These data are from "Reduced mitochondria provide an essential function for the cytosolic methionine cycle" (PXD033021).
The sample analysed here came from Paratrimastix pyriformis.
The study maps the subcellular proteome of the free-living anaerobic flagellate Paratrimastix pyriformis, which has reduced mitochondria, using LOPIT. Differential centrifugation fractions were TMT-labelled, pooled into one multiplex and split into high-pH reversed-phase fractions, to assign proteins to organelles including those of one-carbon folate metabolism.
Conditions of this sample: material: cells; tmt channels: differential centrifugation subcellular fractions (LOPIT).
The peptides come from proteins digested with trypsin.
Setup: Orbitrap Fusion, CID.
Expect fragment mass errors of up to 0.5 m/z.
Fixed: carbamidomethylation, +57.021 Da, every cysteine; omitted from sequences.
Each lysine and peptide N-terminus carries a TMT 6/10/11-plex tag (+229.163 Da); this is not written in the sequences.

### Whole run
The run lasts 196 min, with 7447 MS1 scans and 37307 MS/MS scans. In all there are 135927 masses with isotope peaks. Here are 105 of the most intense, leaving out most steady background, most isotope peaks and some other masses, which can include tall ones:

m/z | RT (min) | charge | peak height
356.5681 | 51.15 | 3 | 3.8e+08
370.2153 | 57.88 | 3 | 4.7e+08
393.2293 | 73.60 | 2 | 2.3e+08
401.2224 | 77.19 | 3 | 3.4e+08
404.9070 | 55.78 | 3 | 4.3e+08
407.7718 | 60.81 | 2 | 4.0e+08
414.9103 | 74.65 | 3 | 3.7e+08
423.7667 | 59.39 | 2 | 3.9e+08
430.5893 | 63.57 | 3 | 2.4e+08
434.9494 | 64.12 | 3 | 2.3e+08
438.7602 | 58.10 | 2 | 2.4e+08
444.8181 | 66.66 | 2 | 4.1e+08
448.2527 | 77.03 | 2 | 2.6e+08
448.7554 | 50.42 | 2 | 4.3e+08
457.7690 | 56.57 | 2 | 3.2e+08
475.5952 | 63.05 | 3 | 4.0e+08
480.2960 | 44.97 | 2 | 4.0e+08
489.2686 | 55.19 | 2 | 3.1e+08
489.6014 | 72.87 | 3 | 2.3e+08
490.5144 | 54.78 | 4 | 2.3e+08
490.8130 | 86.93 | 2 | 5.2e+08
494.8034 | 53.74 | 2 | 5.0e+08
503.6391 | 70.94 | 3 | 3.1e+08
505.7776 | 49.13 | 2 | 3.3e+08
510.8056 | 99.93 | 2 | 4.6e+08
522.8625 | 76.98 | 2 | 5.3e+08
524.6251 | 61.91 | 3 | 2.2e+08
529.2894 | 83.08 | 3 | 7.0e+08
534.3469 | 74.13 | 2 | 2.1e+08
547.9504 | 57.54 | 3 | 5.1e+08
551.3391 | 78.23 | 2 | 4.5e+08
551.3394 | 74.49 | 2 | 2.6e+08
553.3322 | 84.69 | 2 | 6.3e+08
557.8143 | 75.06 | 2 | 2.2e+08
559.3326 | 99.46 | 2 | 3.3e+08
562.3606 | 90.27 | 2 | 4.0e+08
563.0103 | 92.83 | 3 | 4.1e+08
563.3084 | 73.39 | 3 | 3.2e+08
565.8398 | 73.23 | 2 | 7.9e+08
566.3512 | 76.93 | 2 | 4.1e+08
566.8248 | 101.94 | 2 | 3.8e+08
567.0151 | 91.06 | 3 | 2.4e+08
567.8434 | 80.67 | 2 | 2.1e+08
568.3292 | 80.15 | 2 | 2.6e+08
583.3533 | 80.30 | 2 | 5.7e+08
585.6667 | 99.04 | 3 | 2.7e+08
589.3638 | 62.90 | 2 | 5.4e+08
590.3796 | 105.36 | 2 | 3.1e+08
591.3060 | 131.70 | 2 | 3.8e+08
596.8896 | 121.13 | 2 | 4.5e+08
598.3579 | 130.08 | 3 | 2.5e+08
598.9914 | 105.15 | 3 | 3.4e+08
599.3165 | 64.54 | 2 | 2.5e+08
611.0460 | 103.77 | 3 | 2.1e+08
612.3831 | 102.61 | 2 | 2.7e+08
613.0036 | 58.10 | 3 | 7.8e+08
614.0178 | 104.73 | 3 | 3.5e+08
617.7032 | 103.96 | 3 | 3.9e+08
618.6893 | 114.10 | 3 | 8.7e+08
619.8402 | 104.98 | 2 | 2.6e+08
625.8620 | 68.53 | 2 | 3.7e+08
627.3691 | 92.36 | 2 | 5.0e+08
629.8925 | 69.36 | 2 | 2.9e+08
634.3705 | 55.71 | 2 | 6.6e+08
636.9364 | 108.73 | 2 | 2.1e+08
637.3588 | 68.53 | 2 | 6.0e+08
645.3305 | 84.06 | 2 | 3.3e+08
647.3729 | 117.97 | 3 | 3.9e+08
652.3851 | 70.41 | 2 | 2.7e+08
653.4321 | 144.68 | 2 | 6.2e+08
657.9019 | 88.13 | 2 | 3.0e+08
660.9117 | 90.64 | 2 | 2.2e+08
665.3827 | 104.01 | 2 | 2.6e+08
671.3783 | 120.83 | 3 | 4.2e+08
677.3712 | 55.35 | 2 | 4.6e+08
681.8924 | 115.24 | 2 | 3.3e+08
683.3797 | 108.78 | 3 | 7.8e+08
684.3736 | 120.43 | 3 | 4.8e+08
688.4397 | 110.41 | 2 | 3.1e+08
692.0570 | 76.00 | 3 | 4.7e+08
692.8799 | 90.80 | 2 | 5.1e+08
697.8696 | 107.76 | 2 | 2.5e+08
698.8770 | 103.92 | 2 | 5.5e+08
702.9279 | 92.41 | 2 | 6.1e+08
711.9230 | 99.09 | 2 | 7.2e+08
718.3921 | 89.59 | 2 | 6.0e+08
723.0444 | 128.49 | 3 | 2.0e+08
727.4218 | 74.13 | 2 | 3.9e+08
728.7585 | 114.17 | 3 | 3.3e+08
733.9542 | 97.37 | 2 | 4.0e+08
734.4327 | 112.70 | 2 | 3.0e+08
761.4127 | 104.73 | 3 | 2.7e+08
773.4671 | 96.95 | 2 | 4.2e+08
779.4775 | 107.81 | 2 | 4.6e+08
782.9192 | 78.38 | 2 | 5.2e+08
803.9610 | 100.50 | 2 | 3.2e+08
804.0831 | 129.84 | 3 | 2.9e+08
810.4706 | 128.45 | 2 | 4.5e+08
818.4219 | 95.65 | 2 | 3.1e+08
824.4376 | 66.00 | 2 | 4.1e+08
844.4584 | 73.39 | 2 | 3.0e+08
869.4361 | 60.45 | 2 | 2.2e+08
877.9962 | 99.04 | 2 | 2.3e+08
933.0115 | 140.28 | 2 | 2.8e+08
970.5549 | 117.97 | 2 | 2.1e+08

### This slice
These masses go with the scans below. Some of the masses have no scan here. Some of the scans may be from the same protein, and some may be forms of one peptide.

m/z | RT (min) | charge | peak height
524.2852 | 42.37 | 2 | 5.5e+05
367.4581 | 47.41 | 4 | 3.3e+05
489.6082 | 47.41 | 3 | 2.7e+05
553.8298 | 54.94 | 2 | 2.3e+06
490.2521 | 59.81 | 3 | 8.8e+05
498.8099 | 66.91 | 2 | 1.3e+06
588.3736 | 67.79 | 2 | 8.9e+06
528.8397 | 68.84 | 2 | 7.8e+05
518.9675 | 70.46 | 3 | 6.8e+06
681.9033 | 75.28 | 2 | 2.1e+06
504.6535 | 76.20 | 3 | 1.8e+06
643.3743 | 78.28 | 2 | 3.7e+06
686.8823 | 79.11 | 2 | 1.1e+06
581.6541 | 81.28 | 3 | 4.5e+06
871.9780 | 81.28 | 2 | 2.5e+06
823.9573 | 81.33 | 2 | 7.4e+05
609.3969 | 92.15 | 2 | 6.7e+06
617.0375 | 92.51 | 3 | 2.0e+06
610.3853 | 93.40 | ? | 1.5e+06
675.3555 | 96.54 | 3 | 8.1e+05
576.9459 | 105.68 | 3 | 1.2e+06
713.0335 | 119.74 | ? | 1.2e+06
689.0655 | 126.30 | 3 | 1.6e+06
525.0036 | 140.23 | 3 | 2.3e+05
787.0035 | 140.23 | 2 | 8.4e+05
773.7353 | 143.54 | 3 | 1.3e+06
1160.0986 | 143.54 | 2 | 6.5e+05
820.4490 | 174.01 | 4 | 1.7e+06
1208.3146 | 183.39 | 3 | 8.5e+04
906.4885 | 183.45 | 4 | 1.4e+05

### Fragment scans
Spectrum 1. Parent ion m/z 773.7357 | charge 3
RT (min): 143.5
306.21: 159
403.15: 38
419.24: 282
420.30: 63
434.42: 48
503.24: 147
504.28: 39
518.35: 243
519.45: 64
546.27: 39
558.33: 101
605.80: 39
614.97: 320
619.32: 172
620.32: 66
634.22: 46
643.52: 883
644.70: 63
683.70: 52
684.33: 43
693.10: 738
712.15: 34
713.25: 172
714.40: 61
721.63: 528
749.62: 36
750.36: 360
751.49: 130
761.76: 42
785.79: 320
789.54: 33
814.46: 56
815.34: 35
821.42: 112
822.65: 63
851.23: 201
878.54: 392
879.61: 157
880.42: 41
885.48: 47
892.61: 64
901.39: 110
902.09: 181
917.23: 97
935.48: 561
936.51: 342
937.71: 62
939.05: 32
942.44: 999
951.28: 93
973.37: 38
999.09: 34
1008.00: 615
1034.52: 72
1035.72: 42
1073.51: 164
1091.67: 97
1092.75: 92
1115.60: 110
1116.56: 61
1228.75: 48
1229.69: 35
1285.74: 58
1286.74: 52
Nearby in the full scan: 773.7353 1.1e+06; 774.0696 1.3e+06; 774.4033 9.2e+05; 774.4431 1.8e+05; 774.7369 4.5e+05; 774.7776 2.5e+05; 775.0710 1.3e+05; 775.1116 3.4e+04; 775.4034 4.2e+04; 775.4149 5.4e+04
Labelled peaks:
306.21 → y2
419.24 → y3
420.30 → y3 isotope
503.24 → b3
504.28 → b3 isotope
518.35 → y4
519.45 → y4 isotope
546.27 → y11 2+
558.33 → b9 2+
605.80 → b10-H2O 2+
614.97 → b10 2+
619.32 → y5
620.32 → y5 isotope
643.52 → b11 2+
693.10 → b12 2+
713.25 → b5
714.40 → b5 isotope
721.63 → b13 2+
750.36 → y6
751.49 → y6 isotope
785.79 → b15 2+
814.46 → b6
815.34 → b6 isotope
821.42 → y7
878.54 → y8
879.61 → y8 isotope
885.48 → b7
892.61 → b17-H2O 2+
901.39 → b17 2+
935.48 → y9
936.51 → y9 isotope
951.28 → b18 2+
1008.00 → b19 2+
1034.52 → y10
1073.51 → b20 2+ or y11-H2O
1091.67 → y11
1115.60 → b9
1116.56 → b9 isotope
1228.75 → b10
1229.69 → b10 isotope
1285.74 → b11
1286.74 → b11 isotope
Proposed peptides:
#1 SGEPLTADDLGVGGAMTVLMR (99%)
Protein: formate--tetrahydrofolate ligase (PAPYR_5307, A0ABQ8UMU2)

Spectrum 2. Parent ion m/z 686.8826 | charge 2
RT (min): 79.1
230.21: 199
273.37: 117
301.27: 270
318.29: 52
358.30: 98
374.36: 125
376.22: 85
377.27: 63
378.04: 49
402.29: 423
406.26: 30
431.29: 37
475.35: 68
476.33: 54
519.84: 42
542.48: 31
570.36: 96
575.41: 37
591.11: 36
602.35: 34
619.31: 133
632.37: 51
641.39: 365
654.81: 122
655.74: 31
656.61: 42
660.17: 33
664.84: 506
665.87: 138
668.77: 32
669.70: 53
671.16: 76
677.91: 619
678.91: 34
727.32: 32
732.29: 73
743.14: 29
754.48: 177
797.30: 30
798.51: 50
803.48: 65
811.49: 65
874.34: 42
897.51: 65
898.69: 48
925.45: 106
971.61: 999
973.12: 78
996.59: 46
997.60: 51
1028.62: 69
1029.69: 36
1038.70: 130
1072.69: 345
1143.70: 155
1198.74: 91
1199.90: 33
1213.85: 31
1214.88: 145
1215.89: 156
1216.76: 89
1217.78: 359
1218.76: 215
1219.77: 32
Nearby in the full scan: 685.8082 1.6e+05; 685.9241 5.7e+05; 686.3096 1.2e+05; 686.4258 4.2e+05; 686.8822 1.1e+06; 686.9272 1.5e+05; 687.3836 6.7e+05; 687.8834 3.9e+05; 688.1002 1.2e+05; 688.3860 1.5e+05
Labelled peaks:
273.37 → a1
301.27 → b1
374.36 → a2
402.29 → b2
431.29 → y3-NH3
542.48 → a4
570.36 → b4
602.35 → y5-NH3
619.31 → y5
641.39 → b5
677.91 → p-H2O 2+
754.48 → b6
803.48 → y7
811.49 → b7
925.45 → b8
971.61 → y9
1038.70 → b9
1072.69 → y10
1198.74 → b10
1199.90 → b10 isotope
Proposed peptides:
#1 ATPAALGNLCR (99%)
Protein: Non-SMC condensin II complex subunit D3 L homeolog (PAPYR_733, A0ABQ8V0W3)

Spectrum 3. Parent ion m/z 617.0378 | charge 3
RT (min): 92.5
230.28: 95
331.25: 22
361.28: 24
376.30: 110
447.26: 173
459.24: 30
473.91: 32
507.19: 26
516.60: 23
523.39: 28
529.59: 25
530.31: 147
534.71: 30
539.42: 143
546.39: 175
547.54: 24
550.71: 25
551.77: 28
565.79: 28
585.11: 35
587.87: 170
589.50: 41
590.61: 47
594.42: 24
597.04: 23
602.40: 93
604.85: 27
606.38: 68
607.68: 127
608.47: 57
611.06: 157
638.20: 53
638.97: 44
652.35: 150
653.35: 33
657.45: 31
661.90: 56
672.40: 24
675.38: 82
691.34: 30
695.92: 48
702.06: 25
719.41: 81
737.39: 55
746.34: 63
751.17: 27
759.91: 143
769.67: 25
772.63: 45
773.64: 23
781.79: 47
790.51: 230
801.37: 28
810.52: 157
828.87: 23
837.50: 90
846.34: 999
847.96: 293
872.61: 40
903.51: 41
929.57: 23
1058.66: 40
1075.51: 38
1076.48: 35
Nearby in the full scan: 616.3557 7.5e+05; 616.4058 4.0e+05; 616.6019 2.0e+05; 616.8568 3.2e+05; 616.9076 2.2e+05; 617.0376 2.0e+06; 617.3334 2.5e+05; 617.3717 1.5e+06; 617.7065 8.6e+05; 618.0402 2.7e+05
Labelled peaks:
230.28 → b2 2+
331.25 → b1
376.30 → y1
447.26 → y2
459.24 → b2
473.91 → y6 2+
530.31 → y7 2+ or b7 2+
546.39 → y3
547.54 → y3 isotope
587.87 → b8 2+
606.38 → b3
611.06 → p-H2O 3+
652.35 → b9 2+
657.45 → y4-H2O
675.38 → y4
695.92 → y10 2+
702.06 → b10 2+
719.41 → b4
737.39 → b11 2+
759.91 → y11 2+
790.51 → y5 or b5
903.51 → b6
929.57 → y6-NH3
Proposed peptides:
#1 TQFIALRDEVAK (99%)
Protein: Uncharacterized protein (PAPYR_2102, A0ABQ8UQS8)

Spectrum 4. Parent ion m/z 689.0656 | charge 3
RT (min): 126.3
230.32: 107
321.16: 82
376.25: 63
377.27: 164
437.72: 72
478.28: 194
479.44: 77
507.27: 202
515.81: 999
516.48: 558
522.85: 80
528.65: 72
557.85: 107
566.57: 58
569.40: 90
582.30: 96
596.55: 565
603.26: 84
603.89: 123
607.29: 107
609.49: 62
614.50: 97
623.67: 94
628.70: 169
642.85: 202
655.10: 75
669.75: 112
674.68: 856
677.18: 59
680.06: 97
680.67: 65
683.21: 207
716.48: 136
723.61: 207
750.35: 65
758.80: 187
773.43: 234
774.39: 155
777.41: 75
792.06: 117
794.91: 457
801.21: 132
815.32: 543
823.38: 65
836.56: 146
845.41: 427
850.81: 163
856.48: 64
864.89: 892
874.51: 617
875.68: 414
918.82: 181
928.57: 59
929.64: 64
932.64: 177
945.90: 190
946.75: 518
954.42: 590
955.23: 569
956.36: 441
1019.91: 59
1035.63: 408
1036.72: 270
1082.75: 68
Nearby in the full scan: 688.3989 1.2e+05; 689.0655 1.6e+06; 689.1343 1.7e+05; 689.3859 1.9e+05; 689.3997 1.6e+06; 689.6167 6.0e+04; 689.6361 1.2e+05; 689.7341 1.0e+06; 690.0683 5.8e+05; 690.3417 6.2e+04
Labelled peaks:
321.16 → y2-NH3
377.27 → b1
437.72 → y8 2+
478.28 → b2
479.44 → b2 isotope
515.81 → y9 2+
596.55 → b8 2+
607.29 → y5
683.21 → p-H2O 3+
758.80 → b12 2+
773.43 → b5
777.41 → y7
794.91 → y14 2+
815.32 → b13 2+
845.41 → y15 2+
864.89 → b14 2+
874.51 → y8
875.68 → y8 isotope
945.90 → b15 2+
1035.63 → b7
1036.72 → b7 isotope
Proposed peptides:
#1 FTPVVFDRPGLGLVYR (99%)
Protein: Zinc finger protein (PAPYR_7974, A0ABQ8UBK3)

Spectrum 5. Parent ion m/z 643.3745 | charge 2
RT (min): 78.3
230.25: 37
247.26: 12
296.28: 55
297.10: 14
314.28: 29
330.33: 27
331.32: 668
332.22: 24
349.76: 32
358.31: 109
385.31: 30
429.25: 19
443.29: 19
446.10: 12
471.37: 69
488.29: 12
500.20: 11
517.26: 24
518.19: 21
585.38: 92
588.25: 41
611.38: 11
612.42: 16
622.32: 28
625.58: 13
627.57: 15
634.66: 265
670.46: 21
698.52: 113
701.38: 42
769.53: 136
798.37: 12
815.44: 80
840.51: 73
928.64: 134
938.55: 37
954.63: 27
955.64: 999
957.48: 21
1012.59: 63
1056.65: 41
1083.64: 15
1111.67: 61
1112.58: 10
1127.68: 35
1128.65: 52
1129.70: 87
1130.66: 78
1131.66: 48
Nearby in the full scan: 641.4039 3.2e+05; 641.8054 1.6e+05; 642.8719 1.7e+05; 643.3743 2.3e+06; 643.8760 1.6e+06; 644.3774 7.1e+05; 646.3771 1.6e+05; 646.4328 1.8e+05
Labelled peaks:
314.28 → y3-NH3
330.33 → a1
331.32 → y3
358.31 → b1
471.37 → b2
517.26 → y5
585.38 → b3
588.25 → y6
634.66 → p-H2O 2+
670.46 → a4
698.52 → b4
701.38 → y7
769.53 → b5
815.44 → y8
840.51 → b6
928.64 → y9
938.55 → b7-NH3
955.64 → b7
1012.59 → b8
1111.67 → b9
1112.58 → b9 isotope
Proposed peptides:
#1 QLNLAADGVR (99%)
Protein: Non-specific serine/threonine protein kinase (PAPYR_10880, A0ABQ8UAS8)

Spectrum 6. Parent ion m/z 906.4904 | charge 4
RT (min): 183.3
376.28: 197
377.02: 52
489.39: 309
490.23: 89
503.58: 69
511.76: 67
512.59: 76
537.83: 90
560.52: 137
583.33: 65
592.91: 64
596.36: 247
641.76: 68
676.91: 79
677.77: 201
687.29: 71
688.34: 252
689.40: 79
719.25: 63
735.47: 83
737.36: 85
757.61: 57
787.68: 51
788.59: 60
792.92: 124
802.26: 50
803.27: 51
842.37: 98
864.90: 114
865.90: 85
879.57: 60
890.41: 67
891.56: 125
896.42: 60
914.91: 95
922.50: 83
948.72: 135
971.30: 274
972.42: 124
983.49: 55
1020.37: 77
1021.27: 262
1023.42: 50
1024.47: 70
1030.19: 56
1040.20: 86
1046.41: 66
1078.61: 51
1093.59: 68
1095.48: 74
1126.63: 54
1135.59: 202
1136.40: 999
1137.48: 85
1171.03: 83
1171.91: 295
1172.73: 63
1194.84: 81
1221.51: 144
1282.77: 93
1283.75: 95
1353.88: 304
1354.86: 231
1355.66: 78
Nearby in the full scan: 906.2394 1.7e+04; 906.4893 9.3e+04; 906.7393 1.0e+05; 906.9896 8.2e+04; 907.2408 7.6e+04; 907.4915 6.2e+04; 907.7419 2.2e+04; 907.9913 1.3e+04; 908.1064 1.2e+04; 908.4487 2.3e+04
Labelled peaks:
376.28 → y1
489.39 → y2
490.23 → y2 isotope
560.52 → y3
688.34 → y4
689.40 → y4 isotope
737.36 → b4
787.68 → y5
842.37 → y14 2+
914.91 → b14 2+
922.50 → b6
971.30 → b15 2+
1023.42 → b7
1135.59 → y19 2+
1171.91 → y9
1172.73 → y9 isotope
1282.77 → b9
1353.88 → b10 or y11-H2O
Proposed peptides:
#1 FM[Oxidation]NVGQTCVAPDYVLVDPSIEAALVQALK (99%)
Protein: Aldehyde dehydrogenase (PAPYR_6856, A0ABQ8UEA7)

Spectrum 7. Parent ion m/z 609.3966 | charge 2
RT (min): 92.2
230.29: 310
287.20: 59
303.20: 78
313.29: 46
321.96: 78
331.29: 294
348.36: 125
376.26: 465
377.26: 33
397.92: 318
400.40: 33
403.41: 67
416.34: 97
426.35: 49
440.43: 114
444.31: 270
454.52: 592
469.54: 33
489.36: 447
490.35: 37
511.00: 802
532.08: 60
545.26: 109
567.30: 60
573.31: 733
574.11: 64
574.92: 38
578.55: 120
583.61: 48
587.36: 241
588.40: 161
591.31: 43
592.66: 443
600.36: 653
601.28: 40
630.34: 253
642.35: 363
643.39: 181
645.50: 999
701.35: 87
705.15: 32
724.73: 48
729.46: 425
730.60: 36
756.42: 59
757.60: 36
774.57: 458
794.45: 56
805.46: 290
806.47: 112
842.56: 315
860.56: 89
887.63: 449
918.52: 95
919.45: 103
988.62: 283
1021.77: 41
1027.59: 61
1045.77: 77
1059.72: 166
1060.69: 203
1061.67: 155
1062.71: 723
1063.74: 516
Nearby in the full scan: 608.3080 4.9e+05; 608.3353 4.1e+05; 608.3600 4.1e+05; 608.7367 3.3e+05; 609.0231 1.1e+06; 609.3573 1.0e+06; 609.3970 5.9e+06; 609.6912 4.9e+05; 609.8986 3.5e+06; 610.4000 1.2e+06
Labelled peaks:
303.20 → a1
331.29 → b1
376.26 → y1
377.26 → y1 isotope
416.34 → a2
426.35 → b2-H2O
444.31 → b2
489.36 → y2
490.35 → y2 isotope
545.26 → a3
573.31 → b3
600.36 → p-H2O 2+
630.34 → b4
645.50 → y4
729.46 → b5
730.60 → b5 isotope
756.42 → y5-H2O
757.60 → y5-H2O isotope
774.57 → y5
842.56 → b6
887.63 → y6
Proposed peptides:
#1 TLEGVLK (99%)
Protein: RRM domain-containing protein (PAPYR_634, A0ABQ8UU42)

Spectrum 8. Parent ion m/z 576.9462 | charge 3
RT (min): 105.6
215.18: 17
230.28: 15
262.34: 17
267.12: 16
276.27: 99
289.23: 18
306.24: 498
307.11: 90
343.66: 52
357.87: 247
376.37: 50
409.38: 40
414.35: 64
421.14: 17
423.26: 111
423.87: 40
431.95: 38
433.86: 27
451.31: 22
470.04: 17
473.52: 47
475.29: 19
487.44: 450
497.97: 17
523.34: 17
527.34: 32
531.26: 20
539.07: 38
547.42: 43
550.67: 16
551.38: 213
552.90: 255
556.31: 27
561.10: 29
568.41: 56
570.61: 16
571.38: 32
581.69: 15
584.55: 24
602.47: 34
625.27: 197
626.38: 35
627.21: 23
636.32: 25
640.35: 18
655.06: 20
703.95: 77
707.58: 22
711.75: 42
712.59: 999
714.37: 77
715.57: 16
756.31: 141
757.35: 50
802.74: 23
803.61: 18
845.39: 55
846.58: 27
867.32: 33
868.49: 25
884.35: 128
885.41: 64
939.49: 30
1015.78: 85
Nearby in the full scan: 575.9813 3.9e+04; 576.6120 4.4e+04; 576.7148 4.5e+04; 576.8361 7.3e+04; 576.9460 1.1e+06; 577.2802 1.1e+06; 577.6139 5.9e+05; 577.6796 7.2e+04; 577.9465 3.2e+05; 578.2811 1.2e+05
Labelled peaks:
276.27 → b3 2+
306.24 → y2
357.87 → b4 2+
414.35 → b2
423.26 → b5 2+
487.44 → b6 2+
551.38 → b3
552.90 → b7 2+
568.41 → y4
625.27 → y5
626.38 → y5 isotope
655.06 → b9 2+
712.59 → b10 2+
714.37 → b4
715.57 → b4 isotope
756.31 → y6
757.35 → y6 isotope
845.39 → b5
846.58 → b5 isotope
884.35 → y7
885.41 → y7 isotope
Proposed peptides:
#1 LAHYMQMGFDMR (99%)
Protein: formate--tetrahydrofolate ligase (PAPYR_5307, A0ABQ8UMU2)

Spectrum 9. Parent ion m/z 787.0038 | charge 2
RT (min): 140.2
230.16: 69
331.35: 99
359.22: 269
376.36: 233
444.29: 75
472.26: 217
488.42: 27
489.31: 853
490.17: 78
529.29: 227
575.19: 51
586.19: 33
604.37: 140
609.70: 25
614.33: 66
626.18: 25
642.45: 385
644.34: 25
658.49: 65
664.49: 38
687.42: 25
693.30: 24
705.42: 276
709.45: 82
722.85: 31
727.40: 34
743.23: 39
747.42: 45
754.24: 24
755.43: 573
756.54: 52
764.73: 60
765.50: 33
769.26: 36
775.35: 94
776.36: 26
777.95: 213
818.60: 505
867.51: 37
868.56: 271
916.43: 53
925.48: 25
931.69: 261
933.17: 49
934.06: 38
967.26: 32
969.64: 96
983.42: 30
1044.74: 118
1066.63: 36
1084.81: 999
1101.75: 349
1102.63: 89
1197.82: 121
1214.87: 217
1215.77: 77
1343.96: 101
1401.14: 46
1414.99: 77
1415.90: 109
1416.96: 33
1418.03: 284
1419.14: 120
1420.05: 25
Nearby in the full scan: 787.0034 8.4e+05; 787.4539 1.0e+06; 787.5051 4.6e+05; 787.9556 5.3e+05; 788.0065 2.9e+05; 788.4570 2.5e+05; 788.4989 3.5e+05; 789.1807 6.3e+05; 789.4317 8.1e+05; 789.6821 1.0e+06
Labelled peaks:
331.35 → a1
359.22 → b1
376.36 → y1
444.29 → a2
472.26 → b2
489.31 → y2
490.17 → y2 isotope
529.29 → b3
604.37 → y3
614.33 → a4
642.45 → b4
687.42 → y4-H2O
705.42 → y4
755.43 → b5
756.54 → b5 isotope
777.95 → p-H2O 2+
818.60 → y5
868.56 → b6
931.69 → y6
969.64 → b7
1044.74 → y7
1066.63 → b8-H2O
1084.81 → b8
1101.75 → y8
1102.63 → y8 isotope
1197.82 → b9
1214.87 → y9
1215.77 → y9 isotope
Proposed peptides:
#1 EIGLILTDLK (99%)
Protein: Aldehyde dehydrogenase (PAPYR_6856, A0ABQ8UEA7)

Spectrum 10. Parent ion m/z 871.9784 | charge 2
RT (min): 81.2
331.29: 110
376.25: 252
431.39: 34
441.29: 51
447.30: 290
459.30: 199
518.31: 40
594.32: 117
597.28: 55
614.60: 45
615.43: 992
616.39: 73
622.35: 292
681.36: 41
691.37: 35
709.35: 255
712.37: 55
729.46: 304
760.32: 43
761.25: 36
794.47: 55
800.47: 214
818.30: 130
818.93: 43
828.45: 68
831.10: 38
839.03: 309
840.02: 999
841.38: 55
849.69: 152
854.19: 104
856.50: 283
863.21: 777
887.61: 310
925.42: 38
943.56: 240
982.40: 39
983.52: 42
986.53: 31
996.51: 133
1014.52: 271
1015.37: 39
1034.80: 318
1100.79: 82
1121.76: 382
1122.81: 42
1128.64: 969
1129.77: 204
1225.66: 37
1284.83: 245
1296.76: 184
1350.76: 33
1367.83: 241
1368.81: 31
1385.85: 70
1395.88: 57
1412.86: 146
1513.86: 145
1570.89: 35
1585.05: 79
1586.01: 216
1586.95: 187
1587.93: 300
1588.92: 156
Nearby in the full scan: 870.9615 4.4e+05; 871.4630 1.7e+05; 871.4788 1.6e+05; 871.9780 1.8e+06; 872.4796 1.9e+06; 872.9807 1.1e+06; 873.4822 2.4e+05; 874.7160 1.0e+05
Labelled peaks:
331.29 → b1
376.25 → y1
431.39 → a2
441.29 → b2-H2O
447.30 → y2
459.30 → b2
518.31 → y3
594.32 → a3
615.43 → y4
616.39 → y4 isotope
622.35 → b3
681.36 → a4
691.37 → b4-H2O
709.35 → b4
712.37 → y5-NH3
729.46 → y5
800.47 → y6
828.45 → a5
856.50 → b5
863.21 → p-H2O 2+
887.61 → y7
925.42 → b6-H2O
943.56 → b6
986.53 → a7
996.51 → b7-H2O
1014.52 → b7
1015.37 → b7 isotope
1034.80 → y8
1121.76 → y9
1122.81 → y9 isotope
1128.64 → b8
1129.77 → b8 isotope
1225.66 → b9
1284.83 → y10
1296.76 → b10
1350.76 → b11-NH3
1367.83 → b11
1368.81 → b11 isotope
1395.88 → y11-NH3
1412.86 → y11
Proposed peptides:
#1 TQYSFSANPAAK (99%)
Protein: formate--tetrahydrofolate ligase (PAPYR_5307, A0ABQ8UMU2)

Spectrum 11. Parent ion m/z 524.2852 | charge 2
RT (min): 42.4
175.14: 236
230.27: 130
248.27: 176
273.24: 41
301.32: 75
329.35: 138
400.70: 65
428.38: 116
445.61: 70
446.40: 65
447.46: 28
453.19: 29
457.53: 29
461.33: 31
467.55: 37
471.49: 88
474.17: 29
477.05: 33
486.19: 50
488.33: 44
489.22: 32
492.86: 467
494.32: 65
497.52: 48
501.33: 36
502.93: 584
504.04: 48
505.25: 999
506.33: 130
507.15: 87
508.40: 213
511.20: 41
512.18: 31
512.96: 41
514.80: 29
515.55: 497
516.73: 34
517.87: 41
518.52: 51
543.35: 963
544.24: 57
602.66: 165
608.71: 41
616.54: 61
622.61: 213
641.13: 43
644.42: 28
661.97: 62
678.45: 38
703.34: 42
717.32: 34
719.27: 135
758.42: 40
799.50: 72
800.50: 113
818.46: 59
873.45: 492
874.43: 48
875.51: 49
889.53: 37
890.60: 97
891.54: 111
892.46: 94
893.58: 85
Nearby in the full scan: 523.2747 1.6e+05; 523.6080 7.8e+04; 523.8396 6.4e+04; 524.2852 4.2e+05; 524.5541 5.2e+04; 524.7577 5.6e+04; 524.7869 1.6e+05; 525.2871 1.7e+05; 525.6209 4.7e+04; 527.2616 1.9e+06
Labelled peaks:
175.14 → y1
301.32 → a1
329.35 → b1
428.38 → b2
505.25 → y4
506.33 → y4 isotope
515.55 → p-H2O 2+
543.35 → b3
544.24 → b3 isotope
644.42 → b4
719.27 → y6
758.42 → b5
873.45 → b6
874.43 → b6 isotope
Proposed peptides:
#1 VVDTNDR (95%)
Protein: formate--tetrahydrofolate ligase (PAPYR_5307, A0ABQ8UMU2)

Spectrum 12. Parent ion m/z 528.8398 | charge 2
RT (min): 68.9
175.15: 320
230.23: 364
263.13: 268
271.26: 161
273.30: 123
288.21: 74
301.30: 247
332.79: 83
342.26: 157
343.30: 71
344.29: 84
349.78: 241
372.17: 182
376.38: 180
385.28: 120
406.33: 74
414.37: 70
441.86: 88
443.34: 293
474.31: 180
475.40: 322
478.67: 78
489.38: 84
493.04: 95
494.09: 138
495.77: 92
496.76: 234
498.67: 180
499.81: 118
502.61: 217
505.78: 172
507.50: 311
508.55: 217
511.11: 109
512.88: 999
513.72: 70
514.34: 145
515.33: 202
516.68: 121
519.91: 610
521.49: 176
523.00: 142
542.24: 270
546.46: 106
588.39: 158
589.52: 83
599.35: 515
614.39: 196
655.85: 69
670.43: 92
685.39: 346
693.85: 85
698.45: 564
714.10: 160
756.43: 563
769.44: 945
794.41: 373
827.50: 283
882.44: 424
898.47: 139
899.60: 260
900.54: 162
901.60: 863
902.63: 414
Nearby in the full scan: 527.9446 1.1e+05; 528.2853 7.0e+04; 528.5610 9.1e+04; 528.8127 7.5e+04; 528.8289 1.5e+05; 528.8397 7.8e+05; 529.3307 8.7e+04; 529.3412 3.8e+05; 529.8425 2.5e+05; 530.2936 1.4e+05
Labelled peaks:
175.15 → y1
288.21 → y2
301.30 → b1
344.29 → a2
372.17 → b2
443.34 → b3
514.34 → a4
515.33 → y5
519.91 → p-H2O 2+
542.24 → b4
599.35 → b5
614.39 → y6
670.43 → a6
685.39 → y7
698.45 → b6
756.43 → y8
769.44 → b7
882.44 → b8
Proposed peptides:
#1 AAAVGVAIR (99%)
Protein: Non-SMC condensin II complex subunit D3 L homeolog (PAPYR_733, A0ABQ8V0W3)

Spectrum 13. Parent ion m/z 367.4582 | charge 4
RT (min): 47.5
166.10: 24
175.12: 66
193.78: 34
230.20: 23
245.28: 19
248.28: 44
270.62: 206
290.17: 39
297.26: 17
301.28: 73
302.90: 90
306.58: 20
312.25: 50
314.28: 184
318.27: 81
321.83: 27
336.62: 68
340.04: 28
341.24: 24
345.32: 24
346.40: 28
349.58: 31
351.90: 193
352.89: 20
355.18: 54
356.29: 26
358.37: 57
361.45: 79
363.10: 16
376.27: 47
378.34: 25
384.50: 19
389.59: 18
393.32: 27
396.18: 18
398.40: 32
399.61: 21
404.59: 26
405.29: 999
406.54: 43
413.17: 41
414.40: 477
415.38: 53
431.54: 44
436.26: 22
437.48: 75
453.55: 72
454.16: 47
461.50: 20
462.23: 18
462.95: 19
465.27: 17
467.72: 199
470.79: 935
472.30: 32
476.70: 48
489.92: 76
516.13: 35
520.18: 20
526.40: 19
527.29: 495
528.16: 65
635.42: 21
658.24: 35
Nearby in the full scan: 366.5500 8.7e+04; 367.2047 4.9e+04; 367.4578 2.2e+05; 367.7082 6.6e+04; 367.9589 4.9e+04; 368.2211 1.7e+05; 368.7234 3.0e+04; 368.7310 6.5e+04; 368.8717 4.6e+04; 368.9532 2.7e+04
Labelled peaks:
175.12 → y1
270.62 → y6 3+
290.17 → y2
301.28 → b1
314.28 → y7 3+
318.27 → b6 3+
351.90 → y8 3+
405.29 → y6 2+
414.40 → b2
415.38 → b2 isotope
467.72 → b6-H2O 2+ or b6-NH3 2+
470.79 → y7 2+
527.29 → y8 2+ or b3
Proposed peptides:
#1 AILMHRPEDR (95%)
Protein: Non-specific serine/threonine protein kinase (PAPYR_10880, A0ABQ8UAS8)

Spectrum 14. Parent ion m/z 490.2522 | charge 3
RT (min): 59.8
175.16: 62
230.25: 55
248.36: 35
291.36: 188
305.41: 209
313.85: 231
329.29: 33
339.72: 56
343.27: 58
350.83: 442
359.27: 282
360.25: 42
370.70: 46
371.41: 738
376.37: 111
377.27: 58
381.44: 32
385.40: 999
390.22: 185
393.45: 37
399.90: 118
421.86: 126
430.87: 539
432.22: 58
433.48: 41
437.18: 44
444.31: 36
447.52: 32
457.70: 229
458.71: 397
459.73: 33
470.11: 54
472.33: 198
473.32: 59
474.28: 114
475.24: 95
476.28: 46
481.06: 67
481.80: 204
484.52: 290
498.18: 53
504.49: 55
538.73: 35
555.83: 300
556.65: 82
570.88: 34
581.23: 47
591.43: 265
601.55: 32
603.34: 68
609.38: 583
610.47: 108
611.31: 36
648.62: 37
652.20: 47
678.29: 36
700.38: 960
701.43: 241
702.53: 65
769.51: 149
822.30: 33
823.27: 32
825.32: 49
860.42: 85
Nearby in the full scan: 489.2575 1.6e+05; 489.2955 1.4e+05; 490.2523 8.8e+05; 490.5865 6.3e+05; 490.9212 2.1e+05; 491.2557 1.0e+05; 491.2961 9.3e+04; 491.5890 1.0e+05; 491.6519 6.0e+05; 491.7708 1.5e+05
Labelled peaks:
175.16 → y1
305.41 → b3 2+
350.83 → y6 2+
359.27 → y3 or b1
385.40 → b4 2+
421.86 → y7-H2O 2+
430.87 → y7 2+
444.31 → a2
472.33 → b2
473.32 → b2 isotope
474.28 → y4
484.52 → p-H2O 3+
555.83 → y9 2+ or b7 2+
591.43 → b8 2+ or b3-H2O
603.34 → y5
609.38 → b3
610.47 → b3 isotope
700.38 → y6
701.43 → y6 isotope
769.51 → b4
860.42 → y7
Proposed peptides:
#1 ELHCPEDALR (99%)
Protein: Non-SMC condensin II complex subunit D3 L homeolog (PAPYR_733, A0ABQ8V0W3)

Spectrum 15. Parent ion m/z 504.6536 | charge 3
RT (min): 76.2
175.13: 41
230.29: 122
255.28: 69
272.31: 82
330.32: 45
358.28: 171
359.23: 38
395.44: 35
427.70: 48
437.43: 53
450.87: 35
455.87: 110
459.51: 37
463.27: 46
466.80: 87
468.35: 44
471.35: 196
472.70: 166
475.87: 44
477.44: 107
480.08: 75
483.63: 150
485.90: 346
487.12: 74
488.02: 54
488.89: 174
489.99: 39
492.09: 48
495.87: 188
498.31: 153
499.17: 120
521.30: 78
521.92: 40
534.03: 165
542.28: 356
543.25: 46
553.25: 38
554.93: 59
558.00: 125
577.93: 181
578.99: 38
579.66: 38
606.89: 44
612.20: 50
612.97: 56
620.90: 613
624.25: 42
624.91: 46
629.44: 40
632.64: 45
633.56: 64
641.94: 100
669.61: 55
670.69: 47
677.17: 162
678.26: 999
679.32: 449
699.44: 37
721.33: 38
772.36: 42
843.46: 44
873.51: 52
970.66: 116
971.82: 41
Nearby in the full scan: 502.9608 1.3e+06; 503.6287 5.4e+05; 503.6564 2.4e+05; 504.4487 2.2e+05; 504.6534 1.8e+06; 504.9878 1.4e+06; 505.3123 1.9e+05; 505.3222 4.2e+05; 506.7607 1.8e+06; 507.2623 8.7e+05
Labelled peaks:
175.13 → y1
272.31 → y2
330.32 → a1
358.28 → b1
359.23 → b1 isotope
437.43 → y5 2+
471.35 → b2
485.90 → y6 2+
521.30 → y7 2+
542.28 → b3
543.25 → b3 isotope
577.93 → y8 2+
620.90 → b7 2+
629.44 → y3
669.61 → b8 2+
873.51 → y5
970.66 → y6
971.82 → y6 isotope
Proposed peptides:
#1 QIAPPFKPR (99%)
Protein: Non-specific serine/threonine protein kinase (PAPYR_10880, A0ABQ8UAS8)

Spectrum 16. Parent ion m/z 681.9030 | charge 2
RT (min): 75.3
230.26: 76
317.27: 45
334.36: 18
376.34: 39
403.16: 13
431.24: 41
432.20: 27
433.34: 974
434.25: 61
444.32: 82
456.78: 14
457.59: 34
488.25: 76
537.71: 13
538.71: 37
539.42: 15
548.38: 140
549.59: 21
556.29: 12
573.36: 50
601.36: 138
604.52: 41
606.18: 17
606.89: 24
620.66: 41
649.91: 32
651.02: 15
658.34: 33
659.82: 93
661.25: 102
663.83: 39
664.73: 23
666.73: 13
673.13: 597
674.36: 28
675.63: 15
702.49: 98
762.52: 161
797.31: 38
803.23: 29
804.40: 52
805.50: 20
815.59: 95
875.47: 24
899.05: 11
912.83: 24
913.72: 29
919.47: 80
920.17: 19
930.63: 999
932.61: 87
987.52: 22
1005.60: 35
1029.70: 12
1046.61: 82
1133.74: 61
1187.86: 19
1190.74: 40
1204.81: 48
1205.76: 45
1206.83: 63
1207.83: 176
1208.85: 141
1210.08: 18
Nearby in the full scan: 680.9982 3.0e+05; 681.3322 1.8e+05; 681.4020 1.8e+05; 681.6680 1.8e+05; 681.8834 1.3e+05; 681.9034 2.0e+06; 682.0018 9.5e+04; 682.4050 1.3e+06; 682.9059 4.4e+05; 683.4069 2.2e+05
Labelled peaks:
317.27 → b1
376.34 → y1
431.24 → b2
433.34 → y2
434.25 → y2 isotope
488.25 → b3
548.38 → y3
573.36 → a4
601.36 → b4
661.25 → y4
673.13 → p-H2O 2+
702.49 → b5
762.52 → y5
815.59 → b6
875.47 → y6
930.63 → b7
932.61 → y7
987.52 → b8
1046.61 → y8
Proposed peptides:
#1 SNGLTIDGK (99%)
Protein: RRM domain-containing protein (PAPYR_634, A0ABQ8UU42)

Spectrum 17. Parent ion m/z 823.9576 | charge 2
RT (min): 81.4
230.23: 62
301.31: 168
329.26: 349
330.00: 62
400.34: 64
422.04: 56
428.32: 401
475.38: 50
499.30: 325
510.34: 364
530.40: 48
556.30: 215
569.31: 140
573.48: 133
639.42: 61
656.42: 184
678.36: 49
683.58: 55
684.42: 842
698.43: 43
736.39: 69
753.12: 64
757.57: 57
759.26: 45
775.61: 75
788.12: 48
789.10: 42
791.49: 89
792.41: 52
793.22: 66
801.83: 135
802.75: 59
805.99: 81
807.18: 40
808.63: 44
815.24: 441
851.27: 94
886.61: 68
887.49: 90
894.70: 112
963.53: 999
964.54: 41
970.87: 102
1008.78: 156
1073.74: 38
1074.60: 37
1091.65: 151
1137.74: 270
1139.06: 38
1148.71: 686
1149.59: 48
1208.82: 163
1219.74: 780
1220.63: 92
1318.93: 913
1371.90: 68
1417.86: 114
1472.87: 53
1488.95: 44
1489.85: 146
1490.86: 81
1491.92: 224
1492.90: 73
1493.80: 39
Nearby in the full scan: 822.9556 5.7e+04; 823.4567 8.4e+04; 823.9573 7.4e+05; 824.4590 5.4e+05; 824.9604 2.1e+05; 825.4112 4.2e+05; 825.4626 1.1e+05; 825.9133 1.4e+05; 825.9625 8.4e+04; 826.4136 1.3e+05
Labelled peaks:
301.31 → a1
329.26 → b1
400.34 → a2
428.32 → b2
499.30 → b3
510.34 → y4
556.30 → b4
639.42 → y5
656.42 → a5
684.42 → b5
736.39 → y6-NH3
815.24 → p-H2O 2+
894.70 → b7
963.53 → y8
964.54 → y8 isotope
1008.78 → b8
1073.74 → y9-H2O
1091.65 → y9
1137.74 → b9
1148.71 → y10
1149.59 → y10 isotope
1208.82 → b10
1219.74 → y11
1220.63 → y11 isotope
1318.93 → y12
1371.90 → b11
1472.87 → b12
Proposed peptides:
#1 VVAGQPLNEAYTR (99%)
Protein: formate--tetrahydrofolate ligase (PAPYR_5307, A0ABQ8UMU2)

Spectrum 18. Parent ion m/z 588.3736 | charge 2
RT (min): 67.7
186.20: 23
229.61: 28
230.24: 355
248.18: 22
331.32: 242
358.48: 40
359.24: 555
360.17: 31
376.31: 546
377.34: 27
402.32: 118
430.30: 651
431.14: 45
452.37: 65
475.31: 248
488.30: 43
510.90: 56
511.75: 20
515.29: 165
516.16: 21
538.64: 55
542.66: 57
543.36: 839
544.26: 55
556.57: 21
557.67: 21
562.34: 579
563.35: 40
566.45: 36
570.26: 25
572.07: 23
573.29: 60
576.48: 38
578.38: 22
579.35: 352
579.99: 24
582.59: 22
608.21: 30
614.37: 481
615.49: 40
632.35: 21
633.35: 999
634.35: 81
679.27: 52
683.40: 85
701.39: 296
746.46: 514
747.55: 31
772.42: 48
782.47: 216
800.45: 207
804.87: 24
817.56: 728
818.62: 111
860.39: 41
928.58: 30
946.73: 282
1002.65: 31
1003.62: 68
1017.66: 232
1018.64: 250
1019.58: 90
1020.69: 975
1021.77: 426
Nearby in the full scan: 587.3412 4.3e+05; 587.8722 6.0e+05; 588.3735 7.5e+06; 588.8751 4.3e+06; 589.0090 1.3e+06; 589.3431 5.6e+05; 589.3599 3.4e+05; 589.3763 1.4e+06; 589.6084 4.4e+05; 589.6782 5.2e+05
Labelled peaks:
331.32 → a1
359.24 → b1
360.17 → b1 isotope
376.31 → y1
377.34 → y1 isotope
402.32 → a2
430.30 → b2
431.14 → b2 isotope
475.31 → y2
515.29 → a3
543.36 → b3
544.26 → b3 isotope
562.34 → y3
563.35 → y3 isotope
579.35 → p-H2O 2+
614.37 → b4
633.35 → y4
634.35 → y4 isotope
683.40 → b5-H2O
701.39 → b5
746.46 → y5
747.55 → y5 isotope
782.47 → b6-H2O
800.45 → b6
817.56 → y6
818.62 → y6 isotope
Proposed peptides:
#1 EAIASVK (99%)
Protein: Aldehyde dehydrogenase (PAPYR_6856, A0ABQ8UEA7)

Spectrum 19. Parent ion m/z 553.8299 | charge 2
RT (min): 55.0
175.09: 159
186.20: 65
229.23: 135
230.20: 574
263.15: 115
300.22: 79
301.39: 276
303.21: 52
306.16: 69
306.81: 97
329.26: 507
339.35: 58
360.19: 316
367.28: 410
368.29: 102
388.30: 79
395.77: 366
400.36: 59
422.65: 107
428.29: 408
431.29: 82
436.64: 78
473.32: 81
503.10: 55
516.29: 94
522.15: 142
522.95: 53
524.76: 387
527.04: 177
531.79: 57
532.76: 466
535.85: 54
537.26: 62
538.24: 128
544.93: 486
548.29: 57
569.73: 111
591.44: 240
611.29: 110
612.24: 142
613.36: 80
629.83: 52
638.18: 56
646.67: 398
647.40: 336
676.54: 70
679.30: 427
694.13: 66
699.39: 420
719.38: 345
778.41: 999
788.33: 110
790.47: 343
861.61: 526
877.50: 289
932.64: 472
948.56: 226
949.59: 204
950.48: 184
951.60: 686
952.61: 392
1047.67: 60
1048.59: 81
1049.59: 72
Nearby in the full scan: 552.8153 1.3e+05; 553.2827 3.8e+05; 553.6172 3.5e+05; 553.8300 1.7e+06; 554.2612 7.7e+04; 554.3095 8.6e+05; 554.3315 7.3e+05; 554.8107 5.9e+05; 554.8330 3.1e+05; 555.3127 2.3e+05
Labelled peaks:
175.09 → y1
229.23 → y2-NH3
300.22 → y3-NH3
301.39 → a1
329.26 → b1
388.30 → y4
400.36 → a2
428.29 → b2
516.29 → y5
544.93 → p-H2O 2+
591.44 → b3
679.30 → y6
719.38 → b4
778.41 → y7
790.47 → b5
861.61 → b6
932.64 → b7
Proposed peptides:
#1 VVYQAAAR (99%)
Protein: Aldehyde dehydrogenase (PAPYR_6856, A0ABQ8UEA7)

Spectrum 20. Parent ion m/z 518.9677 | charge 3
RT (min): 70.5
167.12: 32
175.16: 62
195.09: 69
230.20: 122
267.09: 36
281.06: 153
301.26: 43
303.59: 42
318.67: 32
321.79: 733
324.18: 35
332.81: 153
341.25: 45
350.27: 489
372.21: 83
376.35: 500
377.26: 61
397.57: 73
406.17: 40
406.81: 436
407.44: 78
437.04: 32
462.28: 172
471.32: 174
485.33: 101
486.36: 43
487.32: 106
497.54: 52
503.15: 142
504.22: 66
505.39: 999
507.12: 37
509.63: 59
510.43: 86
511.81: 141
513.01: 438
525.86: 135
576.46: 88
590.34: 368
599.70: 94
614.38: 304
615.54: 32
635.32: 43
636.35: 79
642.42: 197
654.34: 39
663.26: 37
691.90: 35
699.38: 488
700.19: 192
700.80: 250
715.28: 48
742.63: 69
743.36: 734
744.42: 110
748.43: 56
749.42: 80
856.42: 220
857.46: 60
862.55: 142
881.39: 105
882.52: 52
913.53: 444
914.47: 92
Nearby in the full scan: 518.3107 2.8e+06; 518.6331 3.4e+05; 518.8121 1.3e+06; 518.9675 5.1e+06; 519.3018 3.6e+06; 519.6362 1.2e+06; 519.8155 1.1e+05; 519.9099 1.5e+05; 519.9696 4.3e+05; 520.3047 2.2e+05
Labelled peaks:
301.26 → b1
321.79 → y3 2+
350.27 → y4 2+
372.21 → b2
376.35 → y1
377.26 → y1 isotope
406.81 → y5 2+
462.28 → y6-H2O 2+
471.32 → y6 2+
485.33 → b3
486.36 → b3 isotope
487.32 → y2-H2O
505.39 → y2
513.01 → p-H2O 3+
525.86 → b8 2+
590.34 → b9 2+
614.38 → b4
615.54 → b4 isotope
642.42 → y3
699.38 → y4
700.19 → y4 isotope
743.36 → b5
744.42 → b5 isotope
856.42 → b6
857.46 → b6 isotope
913.53 → b7
914.47 → b7 isotope
Proposed peptides:
#1 AALEEIGHEK (99%)
Protein: RRM domain-containing protein (PAPYR_634, A0ABQ8UU42)

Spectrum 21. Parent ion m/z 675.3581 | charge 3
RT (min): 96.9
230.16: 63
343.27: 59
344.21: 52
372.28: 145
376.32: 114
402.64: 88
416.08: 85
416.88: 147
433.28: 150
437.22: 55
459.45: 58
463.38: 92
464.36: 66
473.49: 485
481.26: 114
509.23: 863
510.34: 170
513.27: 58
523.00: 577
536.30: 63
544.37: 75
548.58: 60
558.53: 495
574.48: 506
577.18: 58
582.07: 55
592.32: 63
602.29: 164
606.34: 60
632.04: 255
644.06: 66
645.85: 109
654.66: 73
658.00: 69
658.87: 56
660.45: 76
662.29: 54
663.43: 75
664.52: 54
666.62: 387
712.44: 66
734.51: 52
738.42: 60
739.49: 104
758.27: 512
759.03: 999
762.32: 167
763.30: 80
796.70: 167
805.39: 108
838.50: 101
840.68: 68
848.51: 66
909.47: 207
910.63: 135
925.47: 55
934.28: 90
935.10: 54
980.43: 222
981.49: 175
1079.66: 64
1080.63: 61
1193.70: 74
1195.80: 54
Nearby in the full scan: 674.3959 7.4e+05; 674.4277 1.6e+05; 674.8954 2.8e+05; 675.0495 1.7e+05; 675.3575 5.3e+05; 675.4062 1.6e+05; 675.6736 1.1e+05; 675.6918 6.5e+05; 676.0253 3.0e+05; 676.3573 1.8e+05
Labelled peaks:
372.28 → b2
416.88 → b6 2+
473.49 → b7 2+
481.26 → a3
509.23 → b3
510.34 → b3 isotope
523.00 → b8 2+
558.53 → b9 2+
602.29 → y6
606.34 → b4
632.04 → b10 2+
758.27 → y14 2+
762.32 → y7
763.30 → y7 isotope
805.39 → b13 2+
909.47 → y8
910.63 → y8 isotope
925.47 → b16 2+
980.43 → y9
981.49 → y9 isotope
Proposed peptides:
#1 AAHPPELVAFCGEALGR (99%)
Protein: Non-SMC condensin II complex subunit D3 L homeolog (PAPYR_733, A0ABQ8V0W3)

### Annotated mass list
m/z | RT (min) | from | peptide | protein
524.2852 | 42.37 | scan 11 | VVDTNDR | formate--tetrahydrofolate ligase (A0ABQ8UMU2)
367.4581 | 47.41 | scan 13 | AILMHRPEDR | Non-specific serine/threonine protein kinase (A0ABQ8UAS8)
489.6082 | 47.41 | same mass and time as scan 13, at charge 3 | AILMHRPEDR | Non-specific serine/threonine protein kinase (A0ABQ8UAS8)
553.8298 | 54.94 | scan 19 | VVYQAAAR | Aldehyde dehydrogenase (A0ABQ8UEA7)
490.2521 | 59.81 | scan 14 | ELHCPEDALR | Non-SMC condensin II complex subunit D3 L homeolog (A0ABQ8V0W3)
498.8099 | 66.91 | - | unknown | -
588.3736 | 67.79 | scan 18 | EAIASVK | Aldehyde dehydrogenase (A0ABQ8UEA7)
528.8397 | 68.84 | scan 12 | AAAVGVAIR | Non-SMC condensin II complex subunit D3 L homeolog (A0ABQ8V0W3)
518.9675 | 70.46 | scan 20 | AALEEIGHEK | RRM domain-containing protein (A0ABQ8UU42)
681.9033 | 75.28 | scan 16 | SNGLTIDGK | RRM domain-containing protein (A0ABQ8UU42)
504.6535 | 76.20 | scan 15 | QIAPPFKPR | Non-specific serine/threonine protein kinase (A0ABQ8UAS8)
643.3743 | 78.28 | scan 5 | QLNLAADGVR | Non-specific serine/threonine protein kinase (A0ABQ8UAS8)
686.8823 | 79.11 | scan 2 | ATPAALGNLCR | Non-SMC condensin II complex subunit D3 L homeolog (A0ABQ8V0W3)
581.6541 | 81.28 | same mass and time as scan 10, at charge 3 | TQYSFSANPAAK | formate--tetrahydrofolate ligase (A0ABQ8UMU2)
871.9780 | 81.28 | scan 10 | TQYSFSANPAAK | formate--tetrahydrofolate ligase (A0ABQ8UMU2)
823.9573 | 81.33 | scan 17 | VVAGQPLNEAYTR | formate--tetrahydrofolate ligase (A0ABQ8UMU2)
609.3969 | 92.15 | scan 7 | TLEGVLK | RRM domain-containing protein (A0ABQ8UU42)
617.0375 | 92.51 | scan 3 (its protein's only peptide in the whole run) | TQFIALRDEVAK | Uncharacterized protein (A0ABQ8UQS8) (rests on one peptide)
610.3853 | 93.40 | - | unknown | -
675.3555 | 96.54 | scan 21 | AAHPPELVAFCGEALGR | Non-SMC condensin II complex subunit D3 L homeolog (A0ABQ8V0W3)
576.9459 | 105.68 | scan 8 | LAHYMQMGFDMR | formate--tetrahydrofolate ligase (A0ABQ8UMU2)
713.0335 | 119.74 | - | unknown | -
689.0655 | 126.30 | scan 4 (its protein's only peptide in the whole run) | FTPVVFDRPGLGLVYR | Zinc finger protein (A0ABQ8UBK3) (rests on one peptide)
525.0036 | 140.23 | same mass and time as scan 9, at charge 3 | EIGLILTDLK | Aldehyde dehydrogenase (A0ABQ8UEA7)
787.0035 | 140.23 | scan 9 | EIGLILTDLK | Aldehyde dehydrogenase (A0ABQ8UEA7)
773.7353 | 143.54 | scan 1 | SGEPLTADDLGVGGAMTVLMR | formate--tetrahydrofolate ligase (A0ABQ8UMU2)
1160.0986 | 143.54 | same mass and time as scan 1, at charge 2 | SGEPLTADDLGVGGAMTVLMR | formate--tetrahydrofolate ligase (A0ABQ8UMU2)
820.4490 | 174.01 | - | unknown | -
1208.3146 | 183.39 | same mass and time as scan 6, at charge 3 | FM[Oxidation]NVGQTCVAPDYVLVDPSIEAALVQALK | Aldehyde dehydrogenase (A0ABQ8UEA7)
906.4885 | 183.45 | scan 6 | FM[Oxidation]NVGQTCVAPDYVLVDPSIEAALVQALK | Aldehyde dehydrogenase (A0ABQ8UEA7)

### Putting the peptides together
- Scans 1, 8, 10, 11 and 17: 5 peptides of formate--tetrahydrofolate ligase (PAPYR_5307, A0ABQ8UMU2). These scans cover residues 223-229, 286-306, 390-402, 553-564 and 571-582 of its 639 residues.
- Scans 2, 12, 14 and 21: 4 peptides of Non-SMC condensin II complex subunit D3 L homeolog (PAPYR_733, A0ABQ8V0W3). These scans cover residues 468-476, 1035-1045, 1244-1260 and 1441-1450 of its 2655 residues.
- Scans 5, 13 and 15: 3 peptides of Non-specific serine/threonine protein kinase (PAPYR_10880, A0ABQ8UAS8). These scans cover residues 65-74, 436-445 and 474-482 of its 553 residues.
- Scans 6, 9, 18 and 19: 4 peptides of Aldehyde dehydrogenase (PAPYR_6856, A0ABQ8UEA7). These scans cover residues 182-198, 316-323 and 358-386 of its 584 residues.
- Scans 7, 16 and 20: 3 peptides of RRM domain-containing protein (PAPYR_634, A0ABQ8UU42). These scans cover residues 180-186, 227-236 and 361-369 of its 666 residues.